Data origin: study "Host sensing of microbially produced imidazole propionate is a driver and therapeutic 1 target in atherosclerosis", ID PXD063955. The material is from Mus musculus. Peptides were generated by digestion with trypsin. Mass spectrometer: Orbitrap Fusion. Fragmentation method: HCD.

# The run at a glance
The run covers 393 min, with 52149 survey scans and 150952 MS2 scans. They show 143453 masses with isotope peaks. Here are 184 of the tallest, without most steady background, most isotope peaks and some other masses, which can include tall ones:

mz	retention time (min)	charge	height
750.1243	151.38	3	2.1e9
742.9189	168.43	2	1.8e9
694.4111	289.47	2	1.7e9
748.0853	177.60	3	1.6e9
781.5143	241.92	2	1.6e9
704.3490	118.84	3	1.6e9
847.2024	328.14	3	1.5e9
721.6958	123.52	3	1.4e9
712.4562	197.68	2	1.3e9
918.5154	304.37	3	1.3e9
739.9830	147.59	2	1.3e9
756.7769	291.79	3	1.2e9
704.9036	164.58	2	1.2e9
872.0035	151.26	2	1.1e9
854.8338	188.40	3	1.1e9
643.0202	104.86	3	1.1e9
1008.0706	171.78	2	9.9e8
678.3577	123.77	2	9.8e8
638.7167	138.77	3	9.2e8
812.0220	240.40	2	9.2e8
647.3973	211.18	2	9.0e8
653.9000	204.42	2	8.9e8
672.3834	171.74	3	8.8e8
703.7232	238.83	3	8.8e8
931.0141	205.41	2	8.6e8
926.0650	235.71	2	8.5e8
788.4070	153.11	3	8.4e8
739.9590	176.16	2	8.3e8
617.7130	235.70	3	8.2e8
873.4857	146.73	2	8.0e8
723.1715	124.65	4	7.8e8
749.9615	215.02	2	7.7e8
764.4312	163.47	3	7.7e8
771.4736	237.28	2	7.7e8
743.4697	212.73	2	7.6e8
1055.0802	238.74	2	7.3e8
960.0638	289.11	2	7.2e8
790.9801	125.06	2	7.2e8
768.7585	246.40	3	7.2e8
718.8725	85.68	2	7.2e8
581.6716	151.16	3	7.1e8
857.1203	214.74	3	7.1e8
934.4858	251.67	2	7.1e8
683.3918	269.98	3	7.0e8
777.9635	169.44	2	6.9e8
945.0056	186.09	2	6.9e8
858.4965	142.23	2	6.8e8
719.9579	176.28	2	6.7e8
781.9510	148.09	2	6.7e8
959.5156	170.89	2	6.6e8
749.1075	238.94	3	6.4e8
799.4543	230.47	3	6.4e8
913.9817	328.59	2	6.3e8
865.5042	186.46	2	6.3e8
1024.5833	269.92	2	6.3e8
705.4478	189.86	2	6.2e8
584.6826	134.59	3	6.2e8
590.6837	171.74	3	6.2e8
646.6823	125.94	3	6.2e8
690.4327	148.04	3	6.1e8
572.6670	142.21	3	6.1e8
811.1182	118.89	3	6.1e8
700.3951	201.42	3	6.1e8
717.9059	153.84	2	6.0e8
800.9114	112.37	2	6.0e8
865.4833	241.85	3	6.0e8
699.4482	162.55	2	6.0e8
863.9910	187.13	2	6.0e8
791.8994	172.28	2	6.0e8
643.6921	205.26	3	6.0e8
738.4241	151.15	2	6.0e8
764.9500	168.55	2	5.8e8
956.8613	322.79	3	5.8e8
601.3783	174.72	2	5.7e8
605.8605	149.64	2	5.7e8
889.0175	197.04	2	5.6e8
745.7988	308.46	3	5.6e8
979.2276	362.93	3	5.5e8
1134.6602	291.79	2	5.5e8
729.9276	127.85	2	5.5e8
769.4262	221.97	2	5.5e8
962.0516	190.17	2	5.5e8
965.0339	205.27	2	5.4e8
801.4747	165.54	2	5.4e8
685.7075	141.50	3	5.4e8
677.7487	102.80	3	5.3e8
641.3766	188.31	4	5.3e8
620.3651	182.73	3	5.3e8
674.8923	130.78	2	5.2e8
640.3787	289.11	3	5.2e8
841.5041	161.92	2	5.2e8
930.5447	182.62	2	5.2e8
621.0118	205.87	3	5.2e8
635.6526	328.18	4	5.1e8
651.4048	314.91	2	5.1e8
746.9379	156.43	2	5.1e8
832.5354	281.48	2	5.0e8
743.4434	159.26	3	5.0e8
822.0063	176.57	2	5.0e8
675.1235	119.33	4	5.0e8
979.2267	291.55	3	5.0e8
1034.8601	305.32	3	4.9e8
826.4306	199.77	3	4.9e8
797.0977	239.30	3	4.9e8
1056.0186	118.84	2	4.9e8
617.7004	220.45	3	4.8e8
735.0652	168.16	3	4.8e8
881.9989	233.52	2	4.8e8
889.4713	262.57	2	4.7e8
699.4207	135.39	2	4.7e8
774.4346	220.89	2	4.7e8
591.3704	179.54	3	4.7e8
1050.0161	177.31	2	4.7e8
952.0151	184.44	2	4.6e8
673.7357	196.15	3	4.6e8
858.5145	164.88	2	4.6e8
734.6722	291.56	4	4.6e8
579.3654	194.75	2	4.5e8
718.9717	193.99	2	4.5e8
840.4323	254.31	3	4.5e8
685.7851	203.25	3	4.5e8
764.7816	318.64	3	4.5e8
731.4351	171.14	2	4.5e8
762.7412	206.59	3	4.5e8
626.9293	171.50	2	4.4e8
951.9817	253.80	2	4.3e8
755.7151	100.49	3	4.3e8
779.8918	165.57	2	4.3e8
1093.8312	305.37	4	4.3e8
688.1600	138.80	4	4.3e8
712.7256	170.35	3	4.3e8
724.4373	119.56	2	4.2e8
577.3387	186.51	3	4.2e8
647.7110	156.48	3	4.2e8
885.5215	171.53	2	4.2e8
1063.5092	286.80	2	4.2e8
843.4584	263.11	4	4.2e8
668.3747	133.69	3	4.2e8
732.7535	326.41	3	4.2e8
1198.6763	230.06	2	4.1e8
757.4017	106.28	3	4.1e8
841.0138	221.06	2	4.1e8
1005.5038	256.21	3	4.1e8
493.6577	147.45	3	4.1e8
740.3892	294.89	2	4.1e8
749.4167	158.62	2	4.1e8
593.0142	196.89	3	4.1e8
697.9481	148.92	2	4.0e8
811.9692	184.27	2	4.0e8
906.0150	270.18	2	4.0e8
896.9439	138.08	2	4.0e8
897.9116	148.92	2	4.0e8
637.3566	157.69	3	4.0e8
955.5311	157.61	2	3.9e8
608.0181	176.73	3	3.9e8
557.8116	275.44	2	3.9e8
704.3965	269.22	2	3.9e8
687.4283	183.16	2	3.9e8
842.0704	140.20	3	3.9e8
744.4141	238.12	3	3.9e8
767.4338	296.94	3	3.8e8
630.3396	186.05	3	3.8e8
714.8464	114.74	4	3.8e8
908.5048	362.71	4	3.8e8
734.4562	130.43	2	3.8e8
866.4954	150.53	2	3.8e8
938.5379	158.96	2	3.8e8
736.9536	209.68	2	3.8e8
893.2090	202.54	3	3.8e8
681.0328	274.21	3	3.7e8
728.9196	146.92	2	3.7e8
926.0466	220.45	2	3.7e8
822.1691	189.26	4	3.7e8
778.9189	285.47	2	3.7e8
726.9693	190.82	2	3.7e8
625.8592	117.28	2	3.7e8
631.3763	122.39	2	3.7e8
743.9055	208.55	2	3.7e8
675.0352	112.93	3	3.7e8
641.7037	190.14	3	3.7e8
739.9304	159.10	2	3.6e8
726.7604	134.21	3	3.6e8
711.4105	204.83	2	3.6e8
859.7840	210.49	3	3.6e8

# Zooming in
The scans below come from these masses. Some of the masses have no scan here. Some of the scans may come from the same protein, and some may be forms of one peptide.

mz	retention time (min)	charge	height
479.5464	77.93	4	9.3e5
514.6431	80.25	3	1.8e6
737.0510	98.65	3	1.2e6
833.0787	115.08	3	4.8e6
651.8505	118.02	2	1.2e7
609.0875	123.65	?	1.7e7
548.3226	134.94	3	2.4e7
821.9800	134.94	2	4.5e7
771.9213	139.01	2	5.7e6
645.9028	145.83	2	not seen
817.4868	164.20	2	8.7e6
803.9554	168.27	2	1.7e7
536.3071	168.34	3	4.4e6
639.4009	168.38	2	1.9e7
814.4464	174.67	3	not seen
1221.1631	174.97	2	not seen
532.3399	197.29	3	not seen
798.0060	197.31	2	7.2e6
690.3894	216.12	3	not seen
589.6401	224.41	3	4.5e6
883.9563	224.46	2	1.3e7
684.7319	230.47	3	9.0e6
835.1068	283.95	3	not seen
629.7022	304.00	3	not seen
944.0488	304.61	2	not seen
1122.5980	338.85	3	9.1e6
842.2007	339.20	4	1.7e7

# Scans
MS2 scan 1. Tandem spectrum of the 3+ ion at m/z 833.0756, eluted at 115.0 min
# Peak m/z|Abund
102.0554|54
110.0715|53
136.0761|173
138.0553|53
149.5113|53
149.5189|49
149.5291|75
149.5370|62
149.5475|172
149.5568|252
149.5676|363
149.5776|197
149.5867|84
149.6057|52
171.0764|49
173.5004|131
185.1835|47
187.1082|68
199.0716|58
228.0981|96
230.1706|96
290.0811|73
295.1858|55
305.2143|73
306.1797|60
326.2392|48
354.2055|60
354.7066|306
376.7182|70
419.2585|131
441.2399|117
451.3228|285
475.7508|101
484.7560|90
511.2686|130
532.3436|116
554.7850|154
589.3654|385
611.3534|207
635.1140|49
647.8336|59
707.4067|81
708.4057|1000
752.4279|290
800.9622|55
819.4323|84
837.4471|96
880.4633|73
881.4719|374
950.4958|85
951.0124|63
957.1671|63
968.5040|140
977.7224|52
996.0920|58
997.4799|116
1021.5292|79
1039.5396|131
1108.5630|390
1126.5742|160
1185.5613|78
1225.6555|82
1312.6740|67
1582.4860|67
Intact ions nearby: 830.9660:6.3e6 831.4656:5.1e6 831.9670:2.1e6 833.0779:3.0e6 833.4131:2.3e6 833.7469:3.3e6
Possible sequences:
1. (tmtpro)-NIGYESASVSSTC(cam)EPC(cam)K(tmtpro), probability 99%
Source protein: Pericentriolar material 1 protein (Pcm1, Q9R0L6)
Explained peaks:
y3: 708.4057
b8-18: 1108.5630
b3: 589.3654
b5: 881.4719
y3^2: 354.7066
b4: 752.4279
y1: 451.3228
y2: 611.3534
imm(Y): 136.0761
b8: 1126.5742
b6: 968.5040
b1: 419.2585
b7: 1039.5396
y5: 997.4799
b2: 532.3436
y4: 837.4471
b6-18: 950.4958
y4-18: 819.4323
b7-18: 1021.5292
y7: 1185.5613
internal C(cam)E: 290.0811
whole tag: 305.2143
internal SV: 187.1082
b10: 1312.6740
y2^2: 306.1797
imm(E): 102.0554

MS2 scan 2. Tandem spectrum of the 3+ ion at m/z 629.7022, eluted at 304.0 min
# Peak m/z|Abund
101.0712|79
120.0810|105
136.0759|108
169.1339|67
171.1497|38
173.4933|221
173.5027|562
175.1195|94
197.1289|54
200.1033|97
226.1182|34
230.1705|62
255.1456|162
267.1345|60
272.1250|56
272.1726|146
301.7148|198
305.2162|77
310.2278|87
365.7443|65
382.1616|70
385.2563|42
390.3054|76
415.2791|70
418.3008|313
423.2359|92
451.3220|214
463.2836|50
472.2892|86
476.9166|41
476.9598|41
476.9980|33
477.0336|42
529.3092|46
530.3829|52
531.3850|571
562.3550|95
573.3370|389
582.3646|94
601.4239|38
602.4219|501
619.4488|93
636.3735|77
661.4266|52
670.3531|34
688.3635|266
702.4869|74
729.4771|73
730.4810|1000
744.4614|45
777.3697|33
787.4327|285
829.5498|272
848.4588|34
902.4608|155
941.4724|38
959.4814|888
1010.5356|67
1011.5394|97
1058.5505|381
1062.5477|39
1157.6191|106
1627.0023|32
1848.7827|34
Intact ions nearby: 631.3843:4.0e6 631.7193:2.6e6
Possible sequences:
1. (tmtpro)-ILAQVVGDVDTSLPR, probability 99%
Source protein: 116 kDa U5 small nuclear ribonucleoprotein component (Eftud2, O08810)
Explained peaks:
b4: 730.4810
y9: 959.4814
b2: 531.3850
b3: 602.4219
y5: 573.3370
y10: 1058.5505
b1: 418.3008
y7: 787.4327
b5: 829.5498
y6: 688.3635
y2-17: 255.1456
y8: 902.4608
y2: 272.1726
y11: 1157.6191
internal AQ: 200.1033
y1: 175.1195
y4: 472.2892
imm(Q): 101.0712
whole tag: 305.2162
a1: 390.3054
a4: 702.4869
internal VGD: 272.1250
y3: 385.2563
y9-18: 941.4724
y6-18: 670.3531

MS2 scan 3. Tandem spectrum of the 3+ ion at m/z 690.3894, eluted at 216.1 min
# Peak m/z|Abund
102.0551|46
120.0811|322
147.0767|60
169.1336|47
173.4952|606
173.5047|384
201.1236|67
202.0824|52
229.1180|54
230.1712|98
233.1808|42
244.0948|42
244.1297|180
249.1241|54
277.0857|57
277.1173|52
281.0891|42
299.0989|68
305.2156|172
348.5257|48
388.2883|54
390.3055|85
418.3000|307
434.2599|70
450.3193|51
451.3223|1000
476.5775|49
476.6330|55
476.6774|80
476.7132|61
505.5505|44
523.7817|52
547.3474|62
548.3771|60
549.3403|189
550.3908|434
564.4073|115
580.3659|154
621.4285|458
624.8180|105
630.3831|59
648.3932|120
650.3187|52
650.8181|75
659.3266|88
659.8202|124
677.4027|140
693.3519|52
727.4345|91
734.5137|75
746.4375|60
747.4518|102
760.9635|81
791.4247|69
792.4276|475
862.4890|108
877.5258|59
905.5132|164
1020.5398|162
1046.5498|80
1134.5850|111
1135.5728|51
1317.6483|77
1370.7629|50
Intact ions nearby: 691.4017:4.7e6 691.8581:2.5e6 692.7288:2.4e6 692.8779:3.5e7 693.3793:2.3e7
Possible sequences:
1. (tmtpro)-LMQDLDNNSIAVK(tmtpro), probability 99%
Source protein: Pericentriolar material 1 protein (Pcm1, Q9R0L6)
Explained peaks:
y1: 451.3223
b4: 792.4276
y3: 621.4285
y2: 550.3908
b1: 418.3000
b2: 549.3403
whole tag: 305.2156
b5: 905.5132
b6: 1020.5398
b3: 677.4027
b7: 1134.5850
a1: 390.3055
b9-18: 1317.6483
y4: 734.5137
internal SI: 201.1236
internal DL: 229.1180
internal NS: 202.0824
internal QD: 244.0948

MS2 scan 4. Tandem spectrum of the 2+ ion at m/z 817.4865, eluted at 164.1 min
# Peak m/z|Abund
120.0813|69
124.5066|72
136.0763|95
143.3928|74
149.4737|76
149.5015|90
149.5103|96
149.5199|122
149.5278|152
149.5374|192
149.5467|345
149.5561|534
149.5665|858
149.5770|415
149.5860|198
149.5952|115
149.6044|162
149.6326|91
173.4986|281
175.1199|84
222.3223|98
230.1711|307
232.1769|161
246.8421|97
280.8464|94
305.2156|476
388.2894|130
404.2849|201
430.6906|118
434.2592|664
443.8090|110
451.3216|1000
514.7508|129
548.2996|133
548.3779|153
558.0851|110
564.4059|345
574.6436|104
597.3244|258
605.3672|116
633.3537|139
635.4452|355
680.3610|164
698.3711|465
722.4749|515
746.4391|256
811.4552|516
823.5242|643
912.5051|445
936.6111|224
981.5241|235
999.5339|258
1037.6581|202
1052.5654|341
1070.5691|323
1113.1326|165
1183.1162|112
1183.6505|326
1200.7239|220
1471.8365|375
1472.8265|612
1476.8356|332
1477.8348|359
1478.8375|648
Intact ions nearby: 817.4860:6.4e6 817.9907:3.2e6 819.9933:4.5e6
Possible sequences:
1. (tmtpro)-EYTLTSALK(tmtpro), probability 99%
Source protein: Nuclear protein AMMECR1 (Ammecr1, Q9JHT5) (or a close relative)
Explained peaks:
y1: 451.3216
b1: 434.2592
y5: 823.5242
b4: 811.4552
y4: 722.4749
whole tag: 305.2156
b3: 698.3711
b5: 912.5051
y3: 635.4452
y2: 564.4059
b7-18: 1052.5654
b8: 1183.6505
b7: 1070.5691
b6: 999.5339
b2: 597.3244
b6-18: 981.5241
y6: 936.6111
y8: 1200.7239
y7: 1037.6581
b3-18: 680.3610
imm(Y): 136.0763

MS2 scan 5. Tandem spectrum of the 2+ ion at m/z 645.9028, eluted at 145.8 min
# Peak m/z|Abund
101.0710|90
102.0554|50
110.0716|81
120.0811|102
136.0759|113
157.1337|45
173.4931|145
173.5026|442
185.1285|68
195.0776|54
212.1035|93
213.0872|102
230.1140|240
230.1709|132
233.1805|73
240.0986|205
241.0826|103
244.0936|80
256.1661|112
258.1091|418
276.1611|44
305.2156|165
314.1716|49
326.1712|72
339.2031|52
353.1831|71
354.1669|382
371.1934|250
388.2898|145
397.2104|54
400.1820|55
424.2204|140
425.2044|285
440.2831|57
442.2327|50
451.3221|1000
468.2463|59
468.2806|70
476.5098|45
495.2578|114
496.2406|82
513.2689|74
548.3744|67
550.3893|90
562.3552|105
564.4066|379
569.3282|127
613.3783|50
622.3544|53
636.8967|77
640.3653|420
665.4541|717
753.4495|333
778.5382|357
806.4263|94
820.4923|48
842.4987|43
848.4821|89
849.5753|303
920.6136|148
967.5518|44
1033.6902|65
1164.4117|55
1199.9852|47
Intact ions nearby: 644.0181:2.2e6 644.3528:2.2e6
Possible sequences:
1. QELAALTLK(tmtpro), probability 99%
Source protein: SUN domain-containing protein 2 (Sun2, Q8BJS4)
Explained peaks:
y1: 451.3221
y3: 665.4541
b2: 258.1091
b3-17: 354.1669
y2: 564.4066
y4: 778.5382
y5: 849.5753
b4-17: 425.2044
b3: 371.1934
a2: 230.1140
b2-18: 240.0986
whole tag: 305.2156
y6: 920.6136
b4-18: 424.2204
b5-18: 495.2578
internal LAA: 256.1661
b2-17: 241.0826
a1: 101.0710
b5-17: 496.2406
precursor-18^2: 636.8967
b5: 513.2689
b3-18: 353.1831
internal LA: 185.1285
y7: 1033.6902
imm(E): 102.0554
b4: 442.2327
internal ELA: 314.1716
internal LA-28: 157.1337

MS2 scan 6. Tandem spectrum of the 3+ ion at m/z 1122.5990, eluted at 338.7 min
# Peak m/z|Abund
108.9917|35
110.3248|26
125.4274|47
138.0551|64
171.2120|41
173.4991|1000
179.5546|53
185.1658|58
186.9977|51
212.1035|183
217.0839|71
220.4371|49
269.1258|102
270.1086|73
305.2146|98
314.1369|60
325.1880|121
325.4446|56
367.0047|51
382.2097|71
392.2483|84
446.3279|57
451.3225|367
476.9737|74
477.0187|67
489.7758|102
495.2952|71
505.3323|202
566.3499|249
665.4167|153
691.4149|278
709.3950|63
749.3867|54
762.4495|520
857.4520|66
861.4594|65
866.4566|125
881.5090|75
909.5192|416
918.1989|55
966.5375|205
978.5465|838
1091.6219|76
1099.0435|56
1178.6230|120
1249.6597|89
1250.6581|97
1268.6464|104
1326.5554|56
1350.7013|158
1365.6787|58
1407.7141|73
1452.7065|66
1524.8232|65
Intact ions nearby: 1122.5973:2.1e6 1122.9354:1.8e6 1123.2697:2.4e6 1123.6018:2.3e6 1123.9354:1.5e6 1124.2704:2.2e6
Possible sequences:
1. (tmtpro)-SIWAFGPDATGPNILVDDTLPSEVDK(tmtpro), probability 99%
Source protein: 116 kDa U5 small nuclear ribonucleoprotein component (Eftud2, O08810)
Explained peaks:
y6: 978.5465
b4: 762.4495
b5: 909.5192
y1: 451.3225
b3: 691.4149
y2: 566.3499
b6: 966.5375
b2: 505.3323
internal PN: 212.1035
b10: 1350.7013
y3: 665.4167
internal PNI: 325.1880
b8: 1178.6230
y6^2: 489.7758
internal GPN: 269.1258
whole tag: 305.2146
b9+i: 1250.6581
b9: 1249.6597
b1: 392.2483
y7: 1091.6219
internal GPD: 270.1086
b11: 1407.7141
internal DT: 217.0839
internal GPNI: 382.2097
internal PSE: 314.1369

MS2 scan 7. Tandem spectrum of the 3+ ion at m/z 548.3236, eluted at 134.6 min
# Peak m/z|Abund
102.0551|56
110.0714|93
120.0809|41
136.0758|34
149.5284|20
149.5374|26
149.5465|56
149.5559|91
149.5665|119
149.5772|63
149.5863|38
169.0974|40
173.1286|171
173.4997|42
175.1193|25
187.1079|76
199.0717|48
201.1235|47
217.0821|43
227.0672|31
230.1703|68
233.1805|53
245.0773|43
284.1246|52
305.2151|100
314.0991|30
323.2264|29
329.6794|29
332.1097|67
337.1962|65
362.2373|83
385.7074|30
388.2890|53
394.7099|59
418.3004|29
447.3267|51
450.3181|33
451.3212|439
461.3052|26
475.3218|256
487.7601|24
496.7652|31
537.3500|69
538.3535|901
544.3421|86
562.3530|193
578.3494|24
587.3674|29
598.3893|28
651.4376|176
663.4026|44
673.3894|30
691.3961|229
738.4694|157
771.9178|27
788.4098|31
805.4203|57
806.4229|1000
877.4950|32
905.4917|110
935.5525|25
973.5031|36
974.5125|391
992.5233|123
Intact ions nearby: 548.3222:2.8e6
Possible sequences:
1. (tmtpro)-GLSEDVSISK(tmtpro), probability 99%
Source protein: 116 kDa U5 small nuclear ribonucleoprotein component (Eftud2, O08810)
Explained peaks:
b5: 806.4229
y2: 538.3535
y1: 451.3212
b7-18: 974.5125
b2: 475.3218
b4: 691.3961
b3: 562.3530
y3: 651.4376
internal LS-28: 173.1286
y4: 738.4694
b7: 992.5233
b6: 905.4917
whole tag: 305.2151
b3-18: 544.3421
b1: 362.2373
internal VS: 187.1079
internal SED: 332.1097
imm(E): 102.0551
a2: 447.3267
internal SE-18: 199.0717
internal LS: 201.1235
a4: 663.4026
internal SE: 217.0821
internal ED: 245.0773
internal VS-18: 169.0974
a6: 877.4950
internal ED-18: 227.0672
b5-18: 788.4098
b4-18: 673.3894
internal SED-18: 314.0991

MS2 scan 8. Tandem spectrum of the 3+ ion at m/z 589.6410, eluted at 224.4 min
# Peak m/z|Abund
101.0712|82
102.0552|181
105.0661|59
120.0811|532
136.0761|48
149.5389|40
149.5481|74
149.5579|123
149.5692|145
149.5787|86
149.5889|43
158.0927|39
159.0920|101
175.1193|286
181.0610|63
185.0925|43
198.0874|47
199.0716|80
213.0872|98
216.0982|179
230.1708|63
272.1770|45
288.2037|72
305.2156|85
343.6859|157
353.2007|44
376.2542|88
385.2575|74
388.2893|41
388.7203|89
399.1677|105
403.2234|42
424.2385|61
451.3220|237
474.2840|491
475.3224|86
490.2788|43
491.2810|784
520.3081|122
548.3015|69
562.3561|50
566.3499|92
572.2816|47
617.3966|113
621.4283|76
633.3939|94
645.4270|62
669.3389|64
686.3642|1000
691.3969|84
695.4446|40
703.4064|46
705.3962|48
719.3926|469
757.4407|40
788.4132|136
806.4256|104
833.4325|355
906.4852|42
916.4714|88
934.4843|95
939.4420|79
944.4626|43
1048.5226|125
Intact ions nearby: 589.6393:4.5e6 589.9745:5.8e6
Possible sequences:
1. (tmtpro)-ADVESQFPDWIR, probability 99%
Source protein: SUN domain-containing protein 2 (Sun2, Q8BJS4)
Explained peaks:
y5: 686.3642
b2: 491.2810
imm(F): 120.0811
y3: 474.2840
b4: 719.3926
y6: 833.4325
y1: 175.1193
imm(E): 102.0552
internal SQ: 216.0982
y5^2: 343.6859
b5-18: 788.4132
y8: 1048.5226
internal PDW: 399.1677
b5: 806.4256
imm(W): 159.0920
internal PD: 213.0872
b6: 934.4843
b6-18: 916.4714
b1: 376.2542
whole tag: 305.2156
a4: 691.3969
imm(Q): 101.0712
y2: 288.2037
y5-17: 669.3389
a3: 562.3561
y4-17: 572.2816
internal SQ-18: 198.0874
y7-17: 944.4626
internal PD-28: 185.0925
a6: 906.4852
y1-17: 158.0927

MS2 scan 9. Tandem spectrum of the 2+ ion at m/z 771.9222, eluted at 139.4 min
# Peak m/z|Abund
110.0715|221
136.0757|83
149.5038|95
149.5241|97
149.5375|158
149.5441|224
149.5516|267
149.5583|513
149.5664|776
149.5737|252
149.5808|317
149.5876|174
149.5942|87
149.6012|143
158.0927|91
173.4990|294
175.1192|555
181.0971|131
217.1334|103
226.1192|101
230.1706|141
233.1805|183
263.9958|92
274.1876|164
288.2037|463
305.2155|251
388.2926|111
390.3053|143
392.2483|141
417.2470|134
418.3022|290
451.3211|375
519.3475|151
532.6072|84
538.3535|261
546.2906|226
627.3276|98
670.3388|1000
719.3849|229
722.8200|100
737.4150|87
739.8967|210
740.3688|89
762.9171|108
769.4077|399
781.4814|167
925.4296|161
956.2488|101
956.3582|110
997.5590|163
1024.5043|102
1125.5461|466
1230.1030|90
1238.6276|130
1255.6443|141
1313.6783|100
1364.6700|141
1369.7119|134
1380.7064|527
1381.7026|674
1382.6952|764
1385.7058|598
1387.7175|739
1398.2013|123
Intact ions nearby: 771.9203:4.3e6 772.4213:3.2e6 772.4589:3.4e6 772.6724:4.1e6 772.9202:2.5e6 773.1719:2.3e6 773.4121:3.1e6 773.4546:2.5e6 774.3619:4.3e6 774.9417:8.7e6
Possible sequences:
1. (tmtpro)-LTVYSEEELR, probability 99%
Source protein: Pericentriolar material 1 protein (Pcm1, Q9R0L6)
Explained peaks:
y1: 175.1192
y9: 1125.5461
y2: 288.2037
b1: 418.3022
whole tag: 305.2155
y4: 546.2906
b4: 781.4814
b6: 997.5590
y7: 925.4296
b2: 519.3475
a1: 390.3053
b8: 1255.6443
y3: 417.2470
precursor-18^2: 762.9171
y8: 1024.5043
y1-17: 158.0927
imm(Y): 136.0757

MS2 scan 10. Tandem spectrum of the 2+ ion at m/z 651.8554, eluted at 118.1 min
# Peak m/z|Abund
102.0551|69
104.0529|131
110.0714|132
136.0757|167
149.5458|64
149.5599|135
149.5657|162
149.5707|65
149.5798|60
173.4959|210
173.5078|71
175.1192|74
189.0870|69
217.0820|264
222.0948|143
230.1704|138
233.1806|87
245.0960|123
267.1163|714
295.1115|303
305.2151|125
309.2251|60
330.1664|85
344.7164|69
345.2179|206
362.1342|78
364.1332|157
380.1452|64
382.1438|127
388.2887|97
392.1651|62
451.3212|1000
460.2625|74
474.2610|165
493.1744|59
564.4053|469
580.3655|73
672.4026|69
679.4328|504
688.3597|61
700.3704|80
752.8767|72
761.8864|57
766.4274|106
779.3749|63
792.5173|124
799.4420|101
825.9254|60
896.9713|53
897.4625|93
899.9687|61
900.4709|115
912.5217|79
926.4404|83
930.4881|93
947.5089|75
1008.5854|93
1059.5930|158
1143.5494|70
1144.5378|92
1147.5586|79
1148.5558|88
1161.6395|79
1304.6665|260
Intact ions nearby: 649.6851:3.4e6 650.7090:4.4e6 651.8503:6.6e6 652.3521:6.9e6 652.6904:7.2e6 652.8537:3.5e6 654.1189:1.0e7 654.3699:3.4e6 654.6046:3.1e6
Possible sequences:
1. MYSEIDIK(tmtpro), probability 90%
Source protein: 116 kDa U5 small nuclear ribonucleoprotein component (Eftud2, O08810)
Explained peaks:
y1: 451.3212
a2: 267.1163
y3: 679.4328
y2: 564.4053
b2: 295.1115
internal SE: 217.0820
imm(Y): 136.0757
b3-18: 364.1332
imm(M): 104.0529
b3: 382.1438
whole tag: 305.2151
y4: 792.5173
y6: 1008.5854
internal SEI: 330.1664
internal YSE-18: 362.1342
internal SE-28: 189.0870
imm(E): 102.0551
internal YSE: 380.1452
b4-18: 493.1744

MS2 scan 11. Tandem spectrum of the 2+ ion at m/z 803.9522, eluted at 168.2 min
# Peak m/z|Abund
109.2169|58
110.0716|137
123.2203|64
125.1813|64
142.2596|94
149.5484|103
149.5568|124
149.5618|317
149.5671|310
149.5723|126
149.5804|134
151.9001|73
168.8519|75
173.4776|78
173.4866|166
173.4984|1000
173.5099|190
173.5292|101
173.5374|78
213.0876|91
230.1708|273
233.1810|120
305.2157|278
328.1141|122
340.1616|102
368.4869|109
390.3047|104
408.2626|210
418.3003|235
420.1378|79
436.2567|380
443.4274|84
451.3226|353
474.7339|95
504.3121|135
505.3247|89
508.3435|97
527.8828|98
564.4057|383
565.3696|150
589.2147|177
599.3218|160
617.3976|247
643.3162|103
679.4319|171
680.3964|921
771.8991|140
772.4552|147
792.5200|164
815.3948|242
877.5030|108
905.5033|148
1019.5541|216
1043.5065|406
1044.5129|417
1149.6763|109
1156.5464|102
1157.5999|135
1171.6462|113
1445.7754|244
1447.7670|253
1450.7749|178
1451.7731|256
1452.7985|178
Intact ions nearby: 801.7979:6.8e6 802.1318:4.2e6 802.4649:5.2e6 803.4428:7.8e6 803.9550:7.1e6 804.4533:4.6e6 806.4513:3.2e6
Against scan 10, this peptide measures about 304.19 Da heavier. Recurring here: scan 10's y1, y2, y3 and y4.
Possible sequences:
1. (tmtpro)-MYSEIDIK(tmtpro), probability 99%
Source protein: 116 kDa U5 small nuclear ribonucleoprotein component (Eftud2, O08810)
Explained peaks:
b6+i: 1044.5129
b6: 1043.5065
y2: 564.4057
b1: 436.2567
y1: 451.3226
whole tag: 305.2157
b4: 815.3948
a1: 408.2626
y3: 679.4319
y4: 792.5200
b2: 599.3218
y7: 1171.6462

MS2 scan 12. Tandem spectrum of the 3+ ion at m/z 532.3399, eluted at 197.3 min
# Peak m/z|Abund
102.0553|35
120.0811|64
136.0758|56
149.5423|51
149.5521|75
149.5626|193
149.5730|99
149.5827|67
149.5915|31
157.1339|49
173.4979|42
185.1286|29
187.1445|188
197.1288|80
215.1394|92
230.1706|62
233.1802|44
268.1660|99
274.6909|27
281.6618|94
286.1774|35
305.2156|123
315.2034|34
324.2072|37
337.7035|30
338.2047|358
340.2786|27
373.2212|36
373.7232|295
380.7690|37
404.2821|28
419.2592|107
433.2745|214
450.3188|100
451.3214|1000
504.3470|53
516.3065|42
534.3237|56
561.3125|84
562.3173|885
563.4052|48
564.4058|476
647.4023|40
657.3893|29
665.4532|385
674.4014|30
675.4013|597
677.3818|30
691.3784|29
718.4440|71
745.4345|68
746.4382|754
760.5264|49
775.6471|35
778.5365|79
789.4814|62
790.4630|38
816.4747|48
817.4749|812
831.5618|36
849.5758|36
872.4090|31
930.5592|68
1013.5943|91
Relative to scan 5, this peptide measures about 304.21 Da heavier. Recurring here: that scan's y1, y2, y3, y4 and y5. Moved by the same mass: scan 5's b2 to 562.3173, b3 to 675.4013, b4 to 746.4382, b5 to 817.4749.
Possible sequences:
1. (tmtpro)-QELAALTLK(tmtpro), probability 99%
Source protein: SUN domain-containing protein 2 (Sun2, Q8BJS4)
Explained peaks:
y1: 451.3214
b2: 562.3173
b5: 817.4749
b4: 746.4382
b3: 675.4013
y2: 564.4058
y3: 665.4532
b1: 433.2745
internal LT-28: 187.1445
whole tag: 305.2156
internal ALT-18: 268.1660
internal LT: 215.1394
b7-18: 1013.5943
internal LT-18: 197.1288
y4: 778.5365
a4: 718.4440
b6: 930.5592
a5: 789.4814
a2: 534.3237
internal LA-28: 157.1339
y4-18: 760.5264
a3: 647.4023
y4-18^2: 380.7690
y5-18: 831.5618
y5: 849.5758
imm(E): 102.0553
internal ALT: 286.1774
internal LA: 185.1286
b3-18: 657.3893

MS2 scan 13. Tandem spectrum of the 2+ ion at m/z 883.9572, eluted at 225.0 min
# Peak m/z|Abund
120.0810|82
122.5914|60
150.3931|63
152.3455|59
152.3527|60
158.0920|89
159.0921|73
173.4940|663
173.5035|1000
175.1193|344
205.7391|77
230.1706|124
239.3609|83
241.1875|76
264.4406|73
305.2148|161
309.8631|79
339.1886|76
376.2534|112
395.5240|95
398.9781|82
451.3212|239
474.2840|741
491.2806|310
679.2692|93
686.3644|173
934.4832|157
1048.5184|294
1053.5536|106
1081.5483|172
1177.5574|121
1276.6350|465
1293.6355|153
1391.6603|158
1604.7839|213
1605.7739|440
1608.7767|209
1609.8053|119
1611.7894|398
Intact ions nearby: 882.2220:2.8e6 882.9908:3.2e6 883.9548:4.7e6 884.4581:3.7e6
Same neutral mass as scan 8, at another charge. Shared peaks include that scan's b1, b2, b6, y1, y3, y5 and y8.
Possible sequences:
1. (tmtpro)-ADVESQFPDWIR, probability 99%
Source protein: SUN domain-containing protein 2 (Sun2, Q8BJS4)
Explained peaks:
y3: 474.2840
y10: 1276.6350
y1: 175.1193
b2: 491.2806
y8: 1048.5184
y5: 686.3644
b7: 1081.5483
whole tag: 305.2148
y11: 1391.6603
b6: 934.4832
b9: 1293.6355
y9: 1177.5574
b1: 376.2534
a7: 1053.5536
y1-17: 158.0920
imm(F): 120.0810
imm(W): 159.0921

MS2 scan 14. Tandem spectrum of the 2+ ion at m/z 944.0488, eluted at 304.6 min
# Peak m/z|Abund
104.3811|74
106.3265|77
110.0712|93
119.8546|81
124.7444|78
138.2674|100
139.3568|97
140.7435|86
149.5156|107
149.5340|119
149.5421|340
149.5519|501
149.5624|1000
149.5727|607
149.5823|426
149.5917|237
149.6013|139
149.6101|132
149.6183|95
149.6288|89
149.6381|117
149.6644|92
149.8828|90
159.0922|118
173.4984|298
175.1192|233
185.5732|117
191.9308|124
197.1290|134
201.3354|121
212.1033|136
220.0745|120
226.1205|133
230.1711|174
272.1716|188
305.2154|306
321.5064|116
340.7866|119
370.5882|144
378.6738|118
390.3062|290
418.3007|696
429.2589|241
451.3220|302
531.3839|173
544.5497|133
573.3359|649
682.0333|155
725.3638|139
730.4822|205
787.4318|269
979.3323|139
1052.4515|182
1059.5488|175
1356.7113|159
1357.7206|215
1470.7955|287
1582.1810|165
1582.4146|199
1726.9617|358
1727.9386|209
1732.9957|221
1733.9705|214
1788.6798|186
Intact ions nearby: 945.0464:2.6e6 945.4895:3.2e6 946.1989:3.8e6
Same neutral mass as scan 2, at another charge. The peaks in common include that scan's b1, b2, b4, y1, y2, y5 and y7.
Possible sequences:
1. (tmtpro)-ILAQVVGDVDTSLPR, probability 99%
Source protein: 116 kDa U5 small nuclear ribonucleoprotein component (Eftud2, O08810)
Explained peaks:
b1: 418.3007
y5: 573.3359
whole tag: 305.2154
a1: 390.3062
y7: 787.4318
y1: 175.1192
y13+i: 1357.7206
b4: 730.4822
y2: 272.1716
b2: 531.3839
y13: 1356.7113

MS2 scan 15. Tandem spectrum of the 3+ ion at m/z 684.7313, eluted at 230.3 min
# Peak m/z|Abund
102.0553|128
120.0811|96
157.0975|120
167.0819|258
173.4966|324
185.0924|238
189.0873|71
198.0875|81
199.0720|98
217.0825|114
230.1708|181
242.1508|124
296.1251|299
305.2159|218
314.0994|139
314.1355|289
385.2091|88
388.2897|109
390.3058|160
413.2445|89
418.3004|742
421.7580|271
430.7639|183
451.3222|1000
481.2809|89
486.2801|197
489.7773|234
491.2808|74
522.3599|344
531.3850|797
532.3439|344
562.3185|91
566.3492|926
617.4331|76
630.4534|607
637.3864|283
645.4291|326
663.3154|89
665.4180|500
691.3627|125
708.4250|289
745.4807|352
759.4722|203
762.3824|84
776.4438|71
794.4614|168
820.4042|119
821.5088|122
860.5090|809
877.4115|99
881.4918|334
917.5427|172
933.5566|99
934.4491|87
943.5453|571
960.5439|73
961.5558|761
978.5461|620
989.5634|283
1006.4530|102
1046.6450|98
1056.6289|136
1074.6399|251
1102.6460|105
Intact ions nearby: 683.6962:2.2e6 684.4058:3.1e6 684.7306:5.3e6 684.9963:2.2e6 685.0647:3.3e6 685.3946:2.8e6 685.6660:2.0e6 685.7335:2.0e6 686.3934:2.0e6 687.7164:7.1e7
Against scan 6, the neutral mass is about 1313.60 Da lighter. The peaks in common include that scan's y1, y2, y3, y6 and y6^2.
Possible sequences:
1. (tmtpro)-ILVDDTLPSEVDK(tmtpro), probability 99%
Source protein: 116 kDa U5 small nuclear ribonucleoprotein component (Eftud2, O08810)
Explained peaks:
y1: 451.3222
y2: 566.3492
b5: 860.5090
b2: 531.3850
b6: 961.5558
b1: 418.3004
y6: 978.5461
b3: 630.4534
b6-18: 943.5453
y3: 665.4180
b4: 745.4807
y5: 881.4918
internal PSE-18: 296.1251
internal PSE: 314.1355
internal PS-18: 167.0819
b7: 1074.6399
internal PS: 185.0924
y6^2: 489.7773
whole tag: 305.2159
y4: 794.4614
a1: 390.3058
b7-18: 1056.6289
imm(E): 102.0553
internal PS-28: 157.0975
internal DT: 217.0825
a6: 933.5566
internal DT-18: 199.0720
a7: 1046.6450
y6-18: 960.5439
internal DT-28: 189.0873
y4-18: 776.4438

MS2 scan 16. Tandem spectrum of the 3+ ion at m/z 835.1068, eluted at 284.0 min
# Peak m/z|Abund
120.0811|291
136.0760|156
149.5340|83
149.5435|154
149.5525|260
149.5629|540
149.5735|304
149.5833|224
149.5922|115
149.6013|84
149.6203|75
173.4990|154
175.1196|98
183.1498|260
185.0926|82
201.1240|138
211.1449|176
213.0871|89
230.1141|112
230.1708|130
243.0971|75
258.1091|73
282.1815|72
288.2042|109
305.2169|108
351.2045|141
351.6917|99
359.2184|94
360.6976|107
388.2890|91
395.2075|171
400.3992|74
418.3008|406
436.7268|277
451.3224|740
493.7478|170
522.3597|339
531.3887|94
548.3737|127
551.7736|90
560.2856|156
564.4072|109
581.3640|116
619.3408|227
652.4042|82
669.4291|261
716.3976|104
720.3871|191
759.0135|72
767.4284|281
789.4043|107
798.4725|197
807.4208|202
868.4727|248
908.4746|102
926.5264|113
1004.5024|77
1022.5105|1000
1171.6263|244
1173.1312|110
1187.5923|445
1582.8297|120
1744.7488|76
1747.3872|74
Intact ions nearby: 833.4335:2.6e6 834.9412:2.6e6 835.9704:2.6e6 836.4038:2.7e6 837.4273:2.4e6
Possible sequences:
1. (tmtpro)-IYADTFGDINYQEFAK(tmtpro), probability 99%
Source protein: 116 kDa U5 small nuclear ribonucleoprotein component (Eftud2, O08810)
Explained peaks:
y1: 451.3224
b8: 1187.5923
b1: 418.3008
y2: 522.3597
imm(F): 120.0811
b4: 767.4284
y3: 669.4291
b5: 868.4727
y4: 798.4725
imm(Y): 136.0760
b2: 581.3640
y5: 926.5264
whole tag: 305.2169
b3: 652.4042

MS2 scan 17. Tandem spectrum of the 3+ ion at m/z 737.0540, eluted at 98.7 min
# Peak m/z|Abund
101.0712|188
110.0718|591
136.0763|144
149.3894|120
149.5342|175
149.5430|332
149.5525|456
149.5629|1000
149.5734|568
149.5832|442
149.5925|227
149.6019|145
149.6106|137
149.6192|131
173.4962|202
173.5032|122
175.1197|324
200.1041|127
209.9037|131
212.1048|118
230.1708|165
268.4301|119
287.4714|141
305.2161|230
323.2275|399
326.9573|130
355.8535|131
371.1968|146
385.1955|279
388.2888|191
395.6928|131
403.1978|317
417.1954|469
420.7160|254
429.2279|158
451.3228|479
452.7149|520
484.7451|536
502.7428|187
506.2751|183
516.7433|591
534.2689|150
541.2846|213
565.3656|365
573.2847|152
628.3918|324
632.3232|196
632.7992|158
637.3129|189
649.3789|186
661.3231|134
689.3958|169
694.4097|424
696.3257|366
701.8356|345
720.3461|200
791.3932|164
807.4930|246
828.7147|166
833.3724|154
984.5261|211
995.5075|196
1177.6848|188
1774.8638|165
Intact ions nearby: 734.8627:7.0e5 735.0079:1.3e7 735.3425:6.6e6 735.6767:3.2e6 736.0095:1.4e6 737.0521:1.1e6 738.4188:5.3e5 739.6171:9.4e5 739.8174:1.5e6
Possible sequences:
1. (tmtpro)-DEM(ox)HAQLQELENK(tmtpro), probability 99%
Source protein: SUN domain-containing protein 2 (Sun2, Q8BJS4)
Explained peaks:
b6^2: 516.7433
imm(H): 110.0718
b5^2: 452.7149
y1: 451.3228
b4^2: 417.1954
y3: 694.4097
b3: 696.3257
y2: 565.3656
b9^2: 701.8356
y4: 807.4930
whole tag: 305.2161
b3-64: 632.3232
b8^2: 637.3129
imm(Q): 101.0712
y7: 1177.6848
b4: 833.3724
b7^2: 573.2847
internal LQE: 371.1968

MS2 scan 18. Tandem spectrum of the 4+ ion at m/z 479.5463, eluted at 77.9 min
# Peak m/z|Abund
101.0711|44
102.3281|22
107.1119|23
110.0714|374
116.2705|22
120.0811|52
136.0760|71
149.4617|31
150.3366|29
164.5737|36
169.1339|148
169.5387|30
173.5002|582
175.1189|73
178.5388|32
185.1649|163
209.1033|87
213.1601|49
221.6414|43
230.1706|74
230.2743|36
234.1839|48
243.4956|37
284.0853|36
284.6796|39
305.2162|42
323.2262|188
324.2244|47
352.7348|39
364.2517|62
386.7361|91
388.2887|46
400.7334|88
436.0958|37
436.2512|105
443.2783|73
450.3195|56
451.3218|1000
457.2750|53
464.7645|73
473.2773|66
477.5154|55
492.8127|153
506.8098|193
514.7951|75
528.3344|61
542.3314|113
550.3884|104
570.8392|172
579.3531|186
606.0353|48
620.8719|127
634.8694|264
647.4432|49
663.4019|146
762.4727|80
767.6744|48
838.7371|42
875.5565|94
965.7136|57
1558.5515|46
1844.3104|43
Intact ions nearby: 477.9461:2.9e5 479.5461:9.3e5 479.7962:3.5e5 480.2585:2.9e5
Possible sequences:
1. (tmtpro)-VLSGTIHAGQPVK(tmtpro), probability 99%
Source protein: 116 kDa U5 small nuclear ribonucleoprotein component (Eftud2, O08810)
Explained peaks:
y1: 451.3218
imm(H): 110.0714
b10^2: 634.8694
b7^2: 506.8098
b9^2: 570.8392
b8^2: 542.3314
y2: 550.3884
b6: 875.5565
b5: 762.4727
y3: 647.4432
y3^2: 324.2244
imm(Q): 101.0711
whole tag: 305.2162

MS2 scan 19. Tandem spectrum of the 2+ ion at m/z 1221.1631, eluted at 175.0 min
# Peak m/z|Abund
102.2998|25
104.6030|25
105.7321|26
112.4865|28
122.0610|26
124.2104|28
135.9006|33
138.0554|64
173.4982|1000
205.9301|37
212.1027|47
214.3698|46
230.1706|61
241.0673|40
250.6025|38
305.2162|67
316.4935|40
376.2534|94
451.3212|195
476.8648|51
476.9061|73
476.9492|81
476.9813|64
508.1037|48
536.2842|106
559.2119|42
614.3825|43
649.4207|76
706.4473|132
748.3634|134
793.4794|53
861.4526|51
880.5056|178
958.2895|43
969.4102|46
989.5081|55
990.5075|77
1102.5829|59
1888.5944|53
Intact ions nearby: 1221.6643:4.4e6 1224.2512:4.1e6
Possible sequences:
1. (tmtpro)-AC(cam)PDLQLSATSISSGPTK(tmtpro), probability 99%
Source protein: Pericentriolar material 1 protein (Pcm1, Q9R0L6)
Explained peaks:
y1: 451.3212
y6: 880.5056
b4: 748.3634
y4: 706.4473
b2: 536.2842
b1: 376.2534
y3: 649.4207
whole tag: 305.2162
b7: 1102.5829
b6: 989.5081
y5: 793.4794
b5: 861.4526

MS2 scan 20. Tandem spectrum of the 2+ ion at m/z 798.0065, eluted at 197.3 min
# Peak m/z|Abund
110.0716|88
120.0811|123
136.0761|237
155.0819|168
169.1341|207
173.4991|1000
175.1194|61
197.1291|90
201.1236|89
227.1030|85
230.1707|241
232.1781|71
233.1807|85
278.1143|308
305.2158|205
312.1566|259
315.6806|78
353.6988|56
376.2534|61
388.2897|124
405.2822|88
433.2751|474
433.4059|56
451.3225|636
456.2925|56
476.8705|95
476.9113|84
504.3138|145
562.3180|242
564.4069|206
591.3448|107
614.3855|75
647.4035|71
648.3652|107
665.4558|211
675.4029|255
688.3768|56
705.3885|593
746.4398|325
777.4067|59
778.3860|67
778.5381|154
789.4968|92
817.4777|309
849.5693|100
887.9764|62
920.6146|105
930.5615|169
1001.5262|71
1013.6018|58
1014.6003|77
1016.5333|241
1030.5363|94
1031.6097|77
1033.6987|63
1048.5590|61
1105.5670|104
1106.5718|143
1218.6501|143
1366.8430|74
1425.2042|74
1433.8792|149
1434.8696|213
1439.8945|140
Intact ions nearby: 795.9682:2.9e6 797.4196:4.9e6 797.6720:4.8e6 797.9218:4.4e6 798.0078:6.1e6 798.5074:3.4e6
Same neutral mass as scan 12, in a different charge state and at about the same time. Recurring here: that scan's b4, b5, b6, y1, y2, y3, y4 and y5.
Possible sequences:
1. (tmtpro)-QELAALTLK(tmtpro), probability 99%
Source protein: SUN domain-containing protein 2 (Sun2, Q8BJS4)
Explained peaks:
y1: 451.3225
b1: 433.2751
b4: 746.4398
b5: 817.4777
b3: 675.4029
b2: 562.3180
y3: 665.4558
y2: 564.4069
whole tag: 305.2158
b6: 930.5615
y4: 778.5381
y6: 920.6146
y5: 849.5693
precursor-17^2: 789.4968
a1: 405.2822
b7: 1031.6097
a3: 647.4035
y7: 1033.6987
b7-18: 1013.6018

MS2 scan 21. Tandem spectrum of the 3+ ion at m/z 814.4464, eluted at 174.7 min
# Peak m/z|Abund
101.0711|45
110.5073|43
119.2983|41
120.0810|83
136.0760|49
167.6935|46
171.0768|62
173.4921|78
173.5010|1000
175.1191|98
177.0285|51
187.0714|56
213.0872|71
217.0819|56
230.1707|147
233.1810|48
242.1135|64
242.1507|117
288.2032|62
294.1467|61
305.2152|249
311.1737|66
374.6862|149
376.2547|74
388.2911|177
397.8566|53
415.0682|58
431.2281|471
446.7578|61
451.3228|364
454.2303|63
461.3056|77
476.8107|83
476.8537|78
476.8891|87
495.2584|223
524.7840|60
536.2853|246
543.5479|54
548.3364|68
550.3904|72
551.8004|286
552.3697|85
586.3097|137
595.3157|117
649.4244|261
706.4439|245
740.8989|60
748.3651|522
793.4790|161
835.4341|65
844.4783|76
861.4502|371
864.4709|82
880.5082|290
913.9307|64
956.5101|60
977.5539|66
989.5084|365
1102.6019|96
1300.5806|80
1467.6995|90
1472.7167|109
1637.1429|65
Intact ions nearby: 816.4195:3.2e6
The same neutral mass as scan 19, in a different charge state and at about the same time. Recurring here: scan 19's b5, b6, b7, y1, y3, y4, y5 and y6.
Possible sequences:
1. (tmtpro)-AC(cam)PDLQLSATSISSGPTK(tmtpro), probability 99%
Source protein: Pericentriolar material 1 protein (Pcm1, Q9R0L6)
Explained peaks:
b4: 748.3651
b5: 861.4502
b6: 989.5084
y1: 451.3228
y6: 880.5082
y3: 649.4244
whole tag: 305.2152
b2: 536.2853
y4: 706.4439
y5: 793.4790
b7: 1102.6019
y2: 552.3697
b1: 376.2547
internal SGP: 242.1135
internal PDLQ: 454.2303
imm(Q): 101.0711

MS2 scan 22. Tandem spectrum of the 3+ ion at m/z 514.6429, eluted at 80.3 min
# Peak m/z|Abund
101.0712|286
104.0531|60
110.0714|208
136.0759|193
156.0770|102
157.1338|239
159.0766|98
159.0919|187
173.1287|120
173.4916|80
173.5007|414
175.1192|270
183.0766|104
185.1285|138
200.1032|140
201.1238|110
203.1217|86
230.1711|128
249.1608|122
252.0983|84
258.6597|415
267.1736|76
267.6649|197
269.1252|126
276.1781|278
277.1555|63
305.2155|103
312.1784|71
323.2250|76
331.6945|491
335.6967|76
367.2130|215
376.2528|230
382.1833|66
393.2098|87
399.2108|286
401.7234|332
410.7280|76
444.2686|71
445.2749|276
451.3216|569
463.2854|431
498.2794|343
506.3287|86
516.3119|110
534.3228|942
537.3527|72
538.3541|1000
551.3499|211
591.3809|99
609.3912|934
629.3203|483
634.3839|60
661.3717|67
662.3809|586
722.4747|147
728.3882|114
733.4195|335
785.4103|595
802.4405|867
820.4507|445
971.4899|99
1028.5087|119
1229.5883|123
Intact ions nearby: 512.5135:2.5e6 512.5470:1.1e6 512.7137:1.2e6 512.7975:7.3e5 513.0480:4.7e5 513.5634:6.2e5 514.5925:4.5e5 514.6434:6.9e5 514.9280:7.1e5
Possible sequences:
1. (tmtpro)-ASAQASLASK(tmtpro), probability 99%
Source protein: Pericentriolar material 1 protein (Pcm1, Q9R0L6)
Explained peaks:
y2: 538.3541
b3: 534.3228
y3: 609.3912
b6-18: 802.4405
b4: 662.3809
y1: 451.3216
b6: 820.4507
b2: 463.2854
b5: 733.4195
imm(Q): 101.0712
b2-18: 445.2749
internal LA-28: 157.1338
b1: 376.2528
y4: 722.4747
internal AQ: 200.1032
internal LA: 185.1285
internal SL-28: 173.1287
internal SL: 201.1238
b3-18: 516.3119
whole tag: 305.2155
y3-18: 591.3809
internal SA: 159.0766
a3: 506.3287
a4: 634.3839

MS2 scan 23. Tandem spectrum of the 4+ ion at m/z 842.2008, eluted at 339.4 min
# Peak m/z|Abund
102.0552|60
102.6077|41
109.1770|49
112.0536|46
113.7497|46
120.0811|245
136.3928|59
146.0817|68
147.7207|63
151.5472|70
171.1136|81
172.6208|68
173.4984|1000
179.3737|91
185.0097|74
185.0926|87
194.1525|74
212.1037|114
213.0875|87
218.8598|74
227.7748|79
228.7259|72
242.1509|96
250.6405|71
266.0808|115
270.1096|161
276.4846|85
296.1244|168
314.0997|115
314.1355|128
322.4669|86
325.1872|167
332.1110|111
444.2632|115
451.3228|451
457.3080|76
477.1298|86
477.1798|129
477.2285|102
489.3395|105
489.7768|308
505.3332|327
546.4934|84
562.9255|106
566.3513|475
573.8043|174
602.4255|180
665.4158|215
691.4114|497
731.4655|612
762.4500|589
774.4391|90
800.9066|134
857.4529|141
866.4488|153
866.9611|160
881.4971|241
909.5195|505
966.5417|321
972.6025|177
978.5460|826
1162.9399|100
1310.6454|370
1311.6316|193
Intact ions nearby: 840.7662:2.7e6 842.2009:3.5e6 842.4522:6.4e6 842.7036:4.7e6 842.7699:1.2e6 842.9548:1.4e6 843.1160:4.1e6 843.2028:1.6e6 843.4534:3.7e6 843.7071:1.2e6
Same neutral mass as scan 6, at another charge. Shared peaks include that scan's b4, b5, b6, y1, y2, y3, y6 and y6^2.
Possible sequences:
1. (tmtpro)-SIWAFGPDATGPNILVDDTLPSEVDK(tmtpro), probability 90%
Source protein: 116 kDa U5 small nuclear ribonucleoprotein component (Eftud2, O08810)
Explained peaks:
y6: 978.5460
b4: 762.4500
b5: 909.5195
b3: 691.4114
y2: 566.3513
y1: 451.3228
b2: 505.3332
b6: 966.5417
y6^2: 489.7768
imm(F): 120.0811
y5: 881.4971
y3: 665.4158
internal PSE-18: 296.1244
internal PNI: 325.1872
internal GPD: 270.1096
internal PSE: 314.1355
internal DDT-18: 314.0997
internal PN: 212.1037
internal DDT: 332.1110
internal PS: 185.0926
internal PD: 213.0875
imm(E): 102.0552

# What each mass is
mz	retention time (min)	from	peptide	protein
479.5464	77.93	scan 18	(tmtpro)-VLSGTIHAGQPVK(tmtpro)	Eftud2
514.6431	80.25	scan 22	(tmtpro)-ASAQASLASK(tmtpro)	Pcm1
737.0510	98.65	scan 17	(tmtpro)-DEM(ox)HAQLQELENK(tmtpro)	Sun2
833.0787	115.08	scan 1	(tmtpro)-NIGYESASVSSTC(cam)EPC(cam)K(tmtpro)	Pcm1
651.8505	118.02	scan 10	MYSEIDIK(tmtpro)	Eftud2
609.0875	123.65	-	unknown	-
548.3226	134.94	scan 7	(tmtpro)-GLSEDVSISK(tmtpro)	Eftud2
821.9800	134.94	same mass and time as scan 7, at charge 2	(tmtpro)-GLSEDVSISK(tmtpro)	Eftud2
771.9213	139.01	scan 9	(tmtpro)-LTVYSEEELR	Pcm1
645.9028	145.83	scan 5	QELAALTLK(tmtpro)	Sun2
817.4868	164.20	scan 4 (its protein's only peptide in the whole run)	(tmtpro)-EYTLTSALK(tmtpro)	Ammecr1 (or a close relative) (rests on one peptide)
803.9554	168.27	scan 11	(tmtpro)-MYSEIDIK(tmtpro)	Eftud2
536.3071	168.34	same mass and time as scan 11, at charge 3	(tmtpro)-MYSEIDIK(tmtpro)	Eftud2
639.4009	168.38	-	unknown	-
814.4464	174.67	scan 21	(tmtpro)-AC(cam)PDLQLSATSISSGPTK(tmtpro)	Pcm1
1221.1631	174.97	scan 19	(tmtpro)-AC(cam)PDLQLSATSISSGPTK(tmtpro)	Pcm1
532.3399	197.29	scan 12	(tmtpro)-QELAALTLK(tmtpro)	Sun2
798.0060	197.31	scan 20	(tmtpro)-QELAALTLK(tmtpro)	Sun2
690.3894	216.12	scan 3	(tmtpro)-LMQDLDNNSIAVK(tmtpro)	Pcm1
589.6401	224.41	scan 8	(tmtpro)-ADVESQFPDWIR	Sun2
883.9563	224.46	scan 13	(tmtpro)-ADVESQFPDWIR	Sun2
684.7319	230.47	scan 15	(tmtpro)-ILVDDTLPSEVDK(tmtpro)	Eftud2
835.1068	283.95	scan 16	(tmtpro)-IYADTFGDINYQEFAK(tmtpro)	Eftud2
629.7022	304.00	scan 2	(tmtpro)-ILAQVVGDVDTSLPR	Eftud2
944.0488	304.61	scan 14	(tmtpro)-ILAQVVGDVDTSLPR	Eftud2
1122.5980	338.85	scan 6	(tmtpro)-SIWAFGPDATGPNILVDDTLPSEVDK(tmtpro)	Eftud2
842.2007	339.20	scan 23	(tmtpro)-SIWAFGPDATGPNILVDDTLPSEVDK(tmtpro)	Eftud2

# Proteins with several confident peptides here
- Scans 1, 3, 9, 19, 21 and 22: 5 peptides of Pericentriolar material 1 protein (Pcm1, Q9R0L6). These scans cover residues 767-784, 1279-1288, 1310-1326, 1687-1699 and 1974-1983 of its 2025 residues.
- Scans 2, 6, 7, 10, 11, 14, 15, 16, 18 and 23: 7 peptides of 116 kDa U5 small nuclear ribonucleoprotein component (Eftud2, O08810). These scans cover residues 325-340, 379-393, 495-507, 646-653, 730-755 and 941-950 of its 971 residues.
- Scans 5, 8, 12, 13, 17 and 20: 3 peptides of SUN domain-containing protein 2 (Sun2, Q8BJS4). These scans cover residues 437-445, 465-476 and 493-505 of its 731 residues.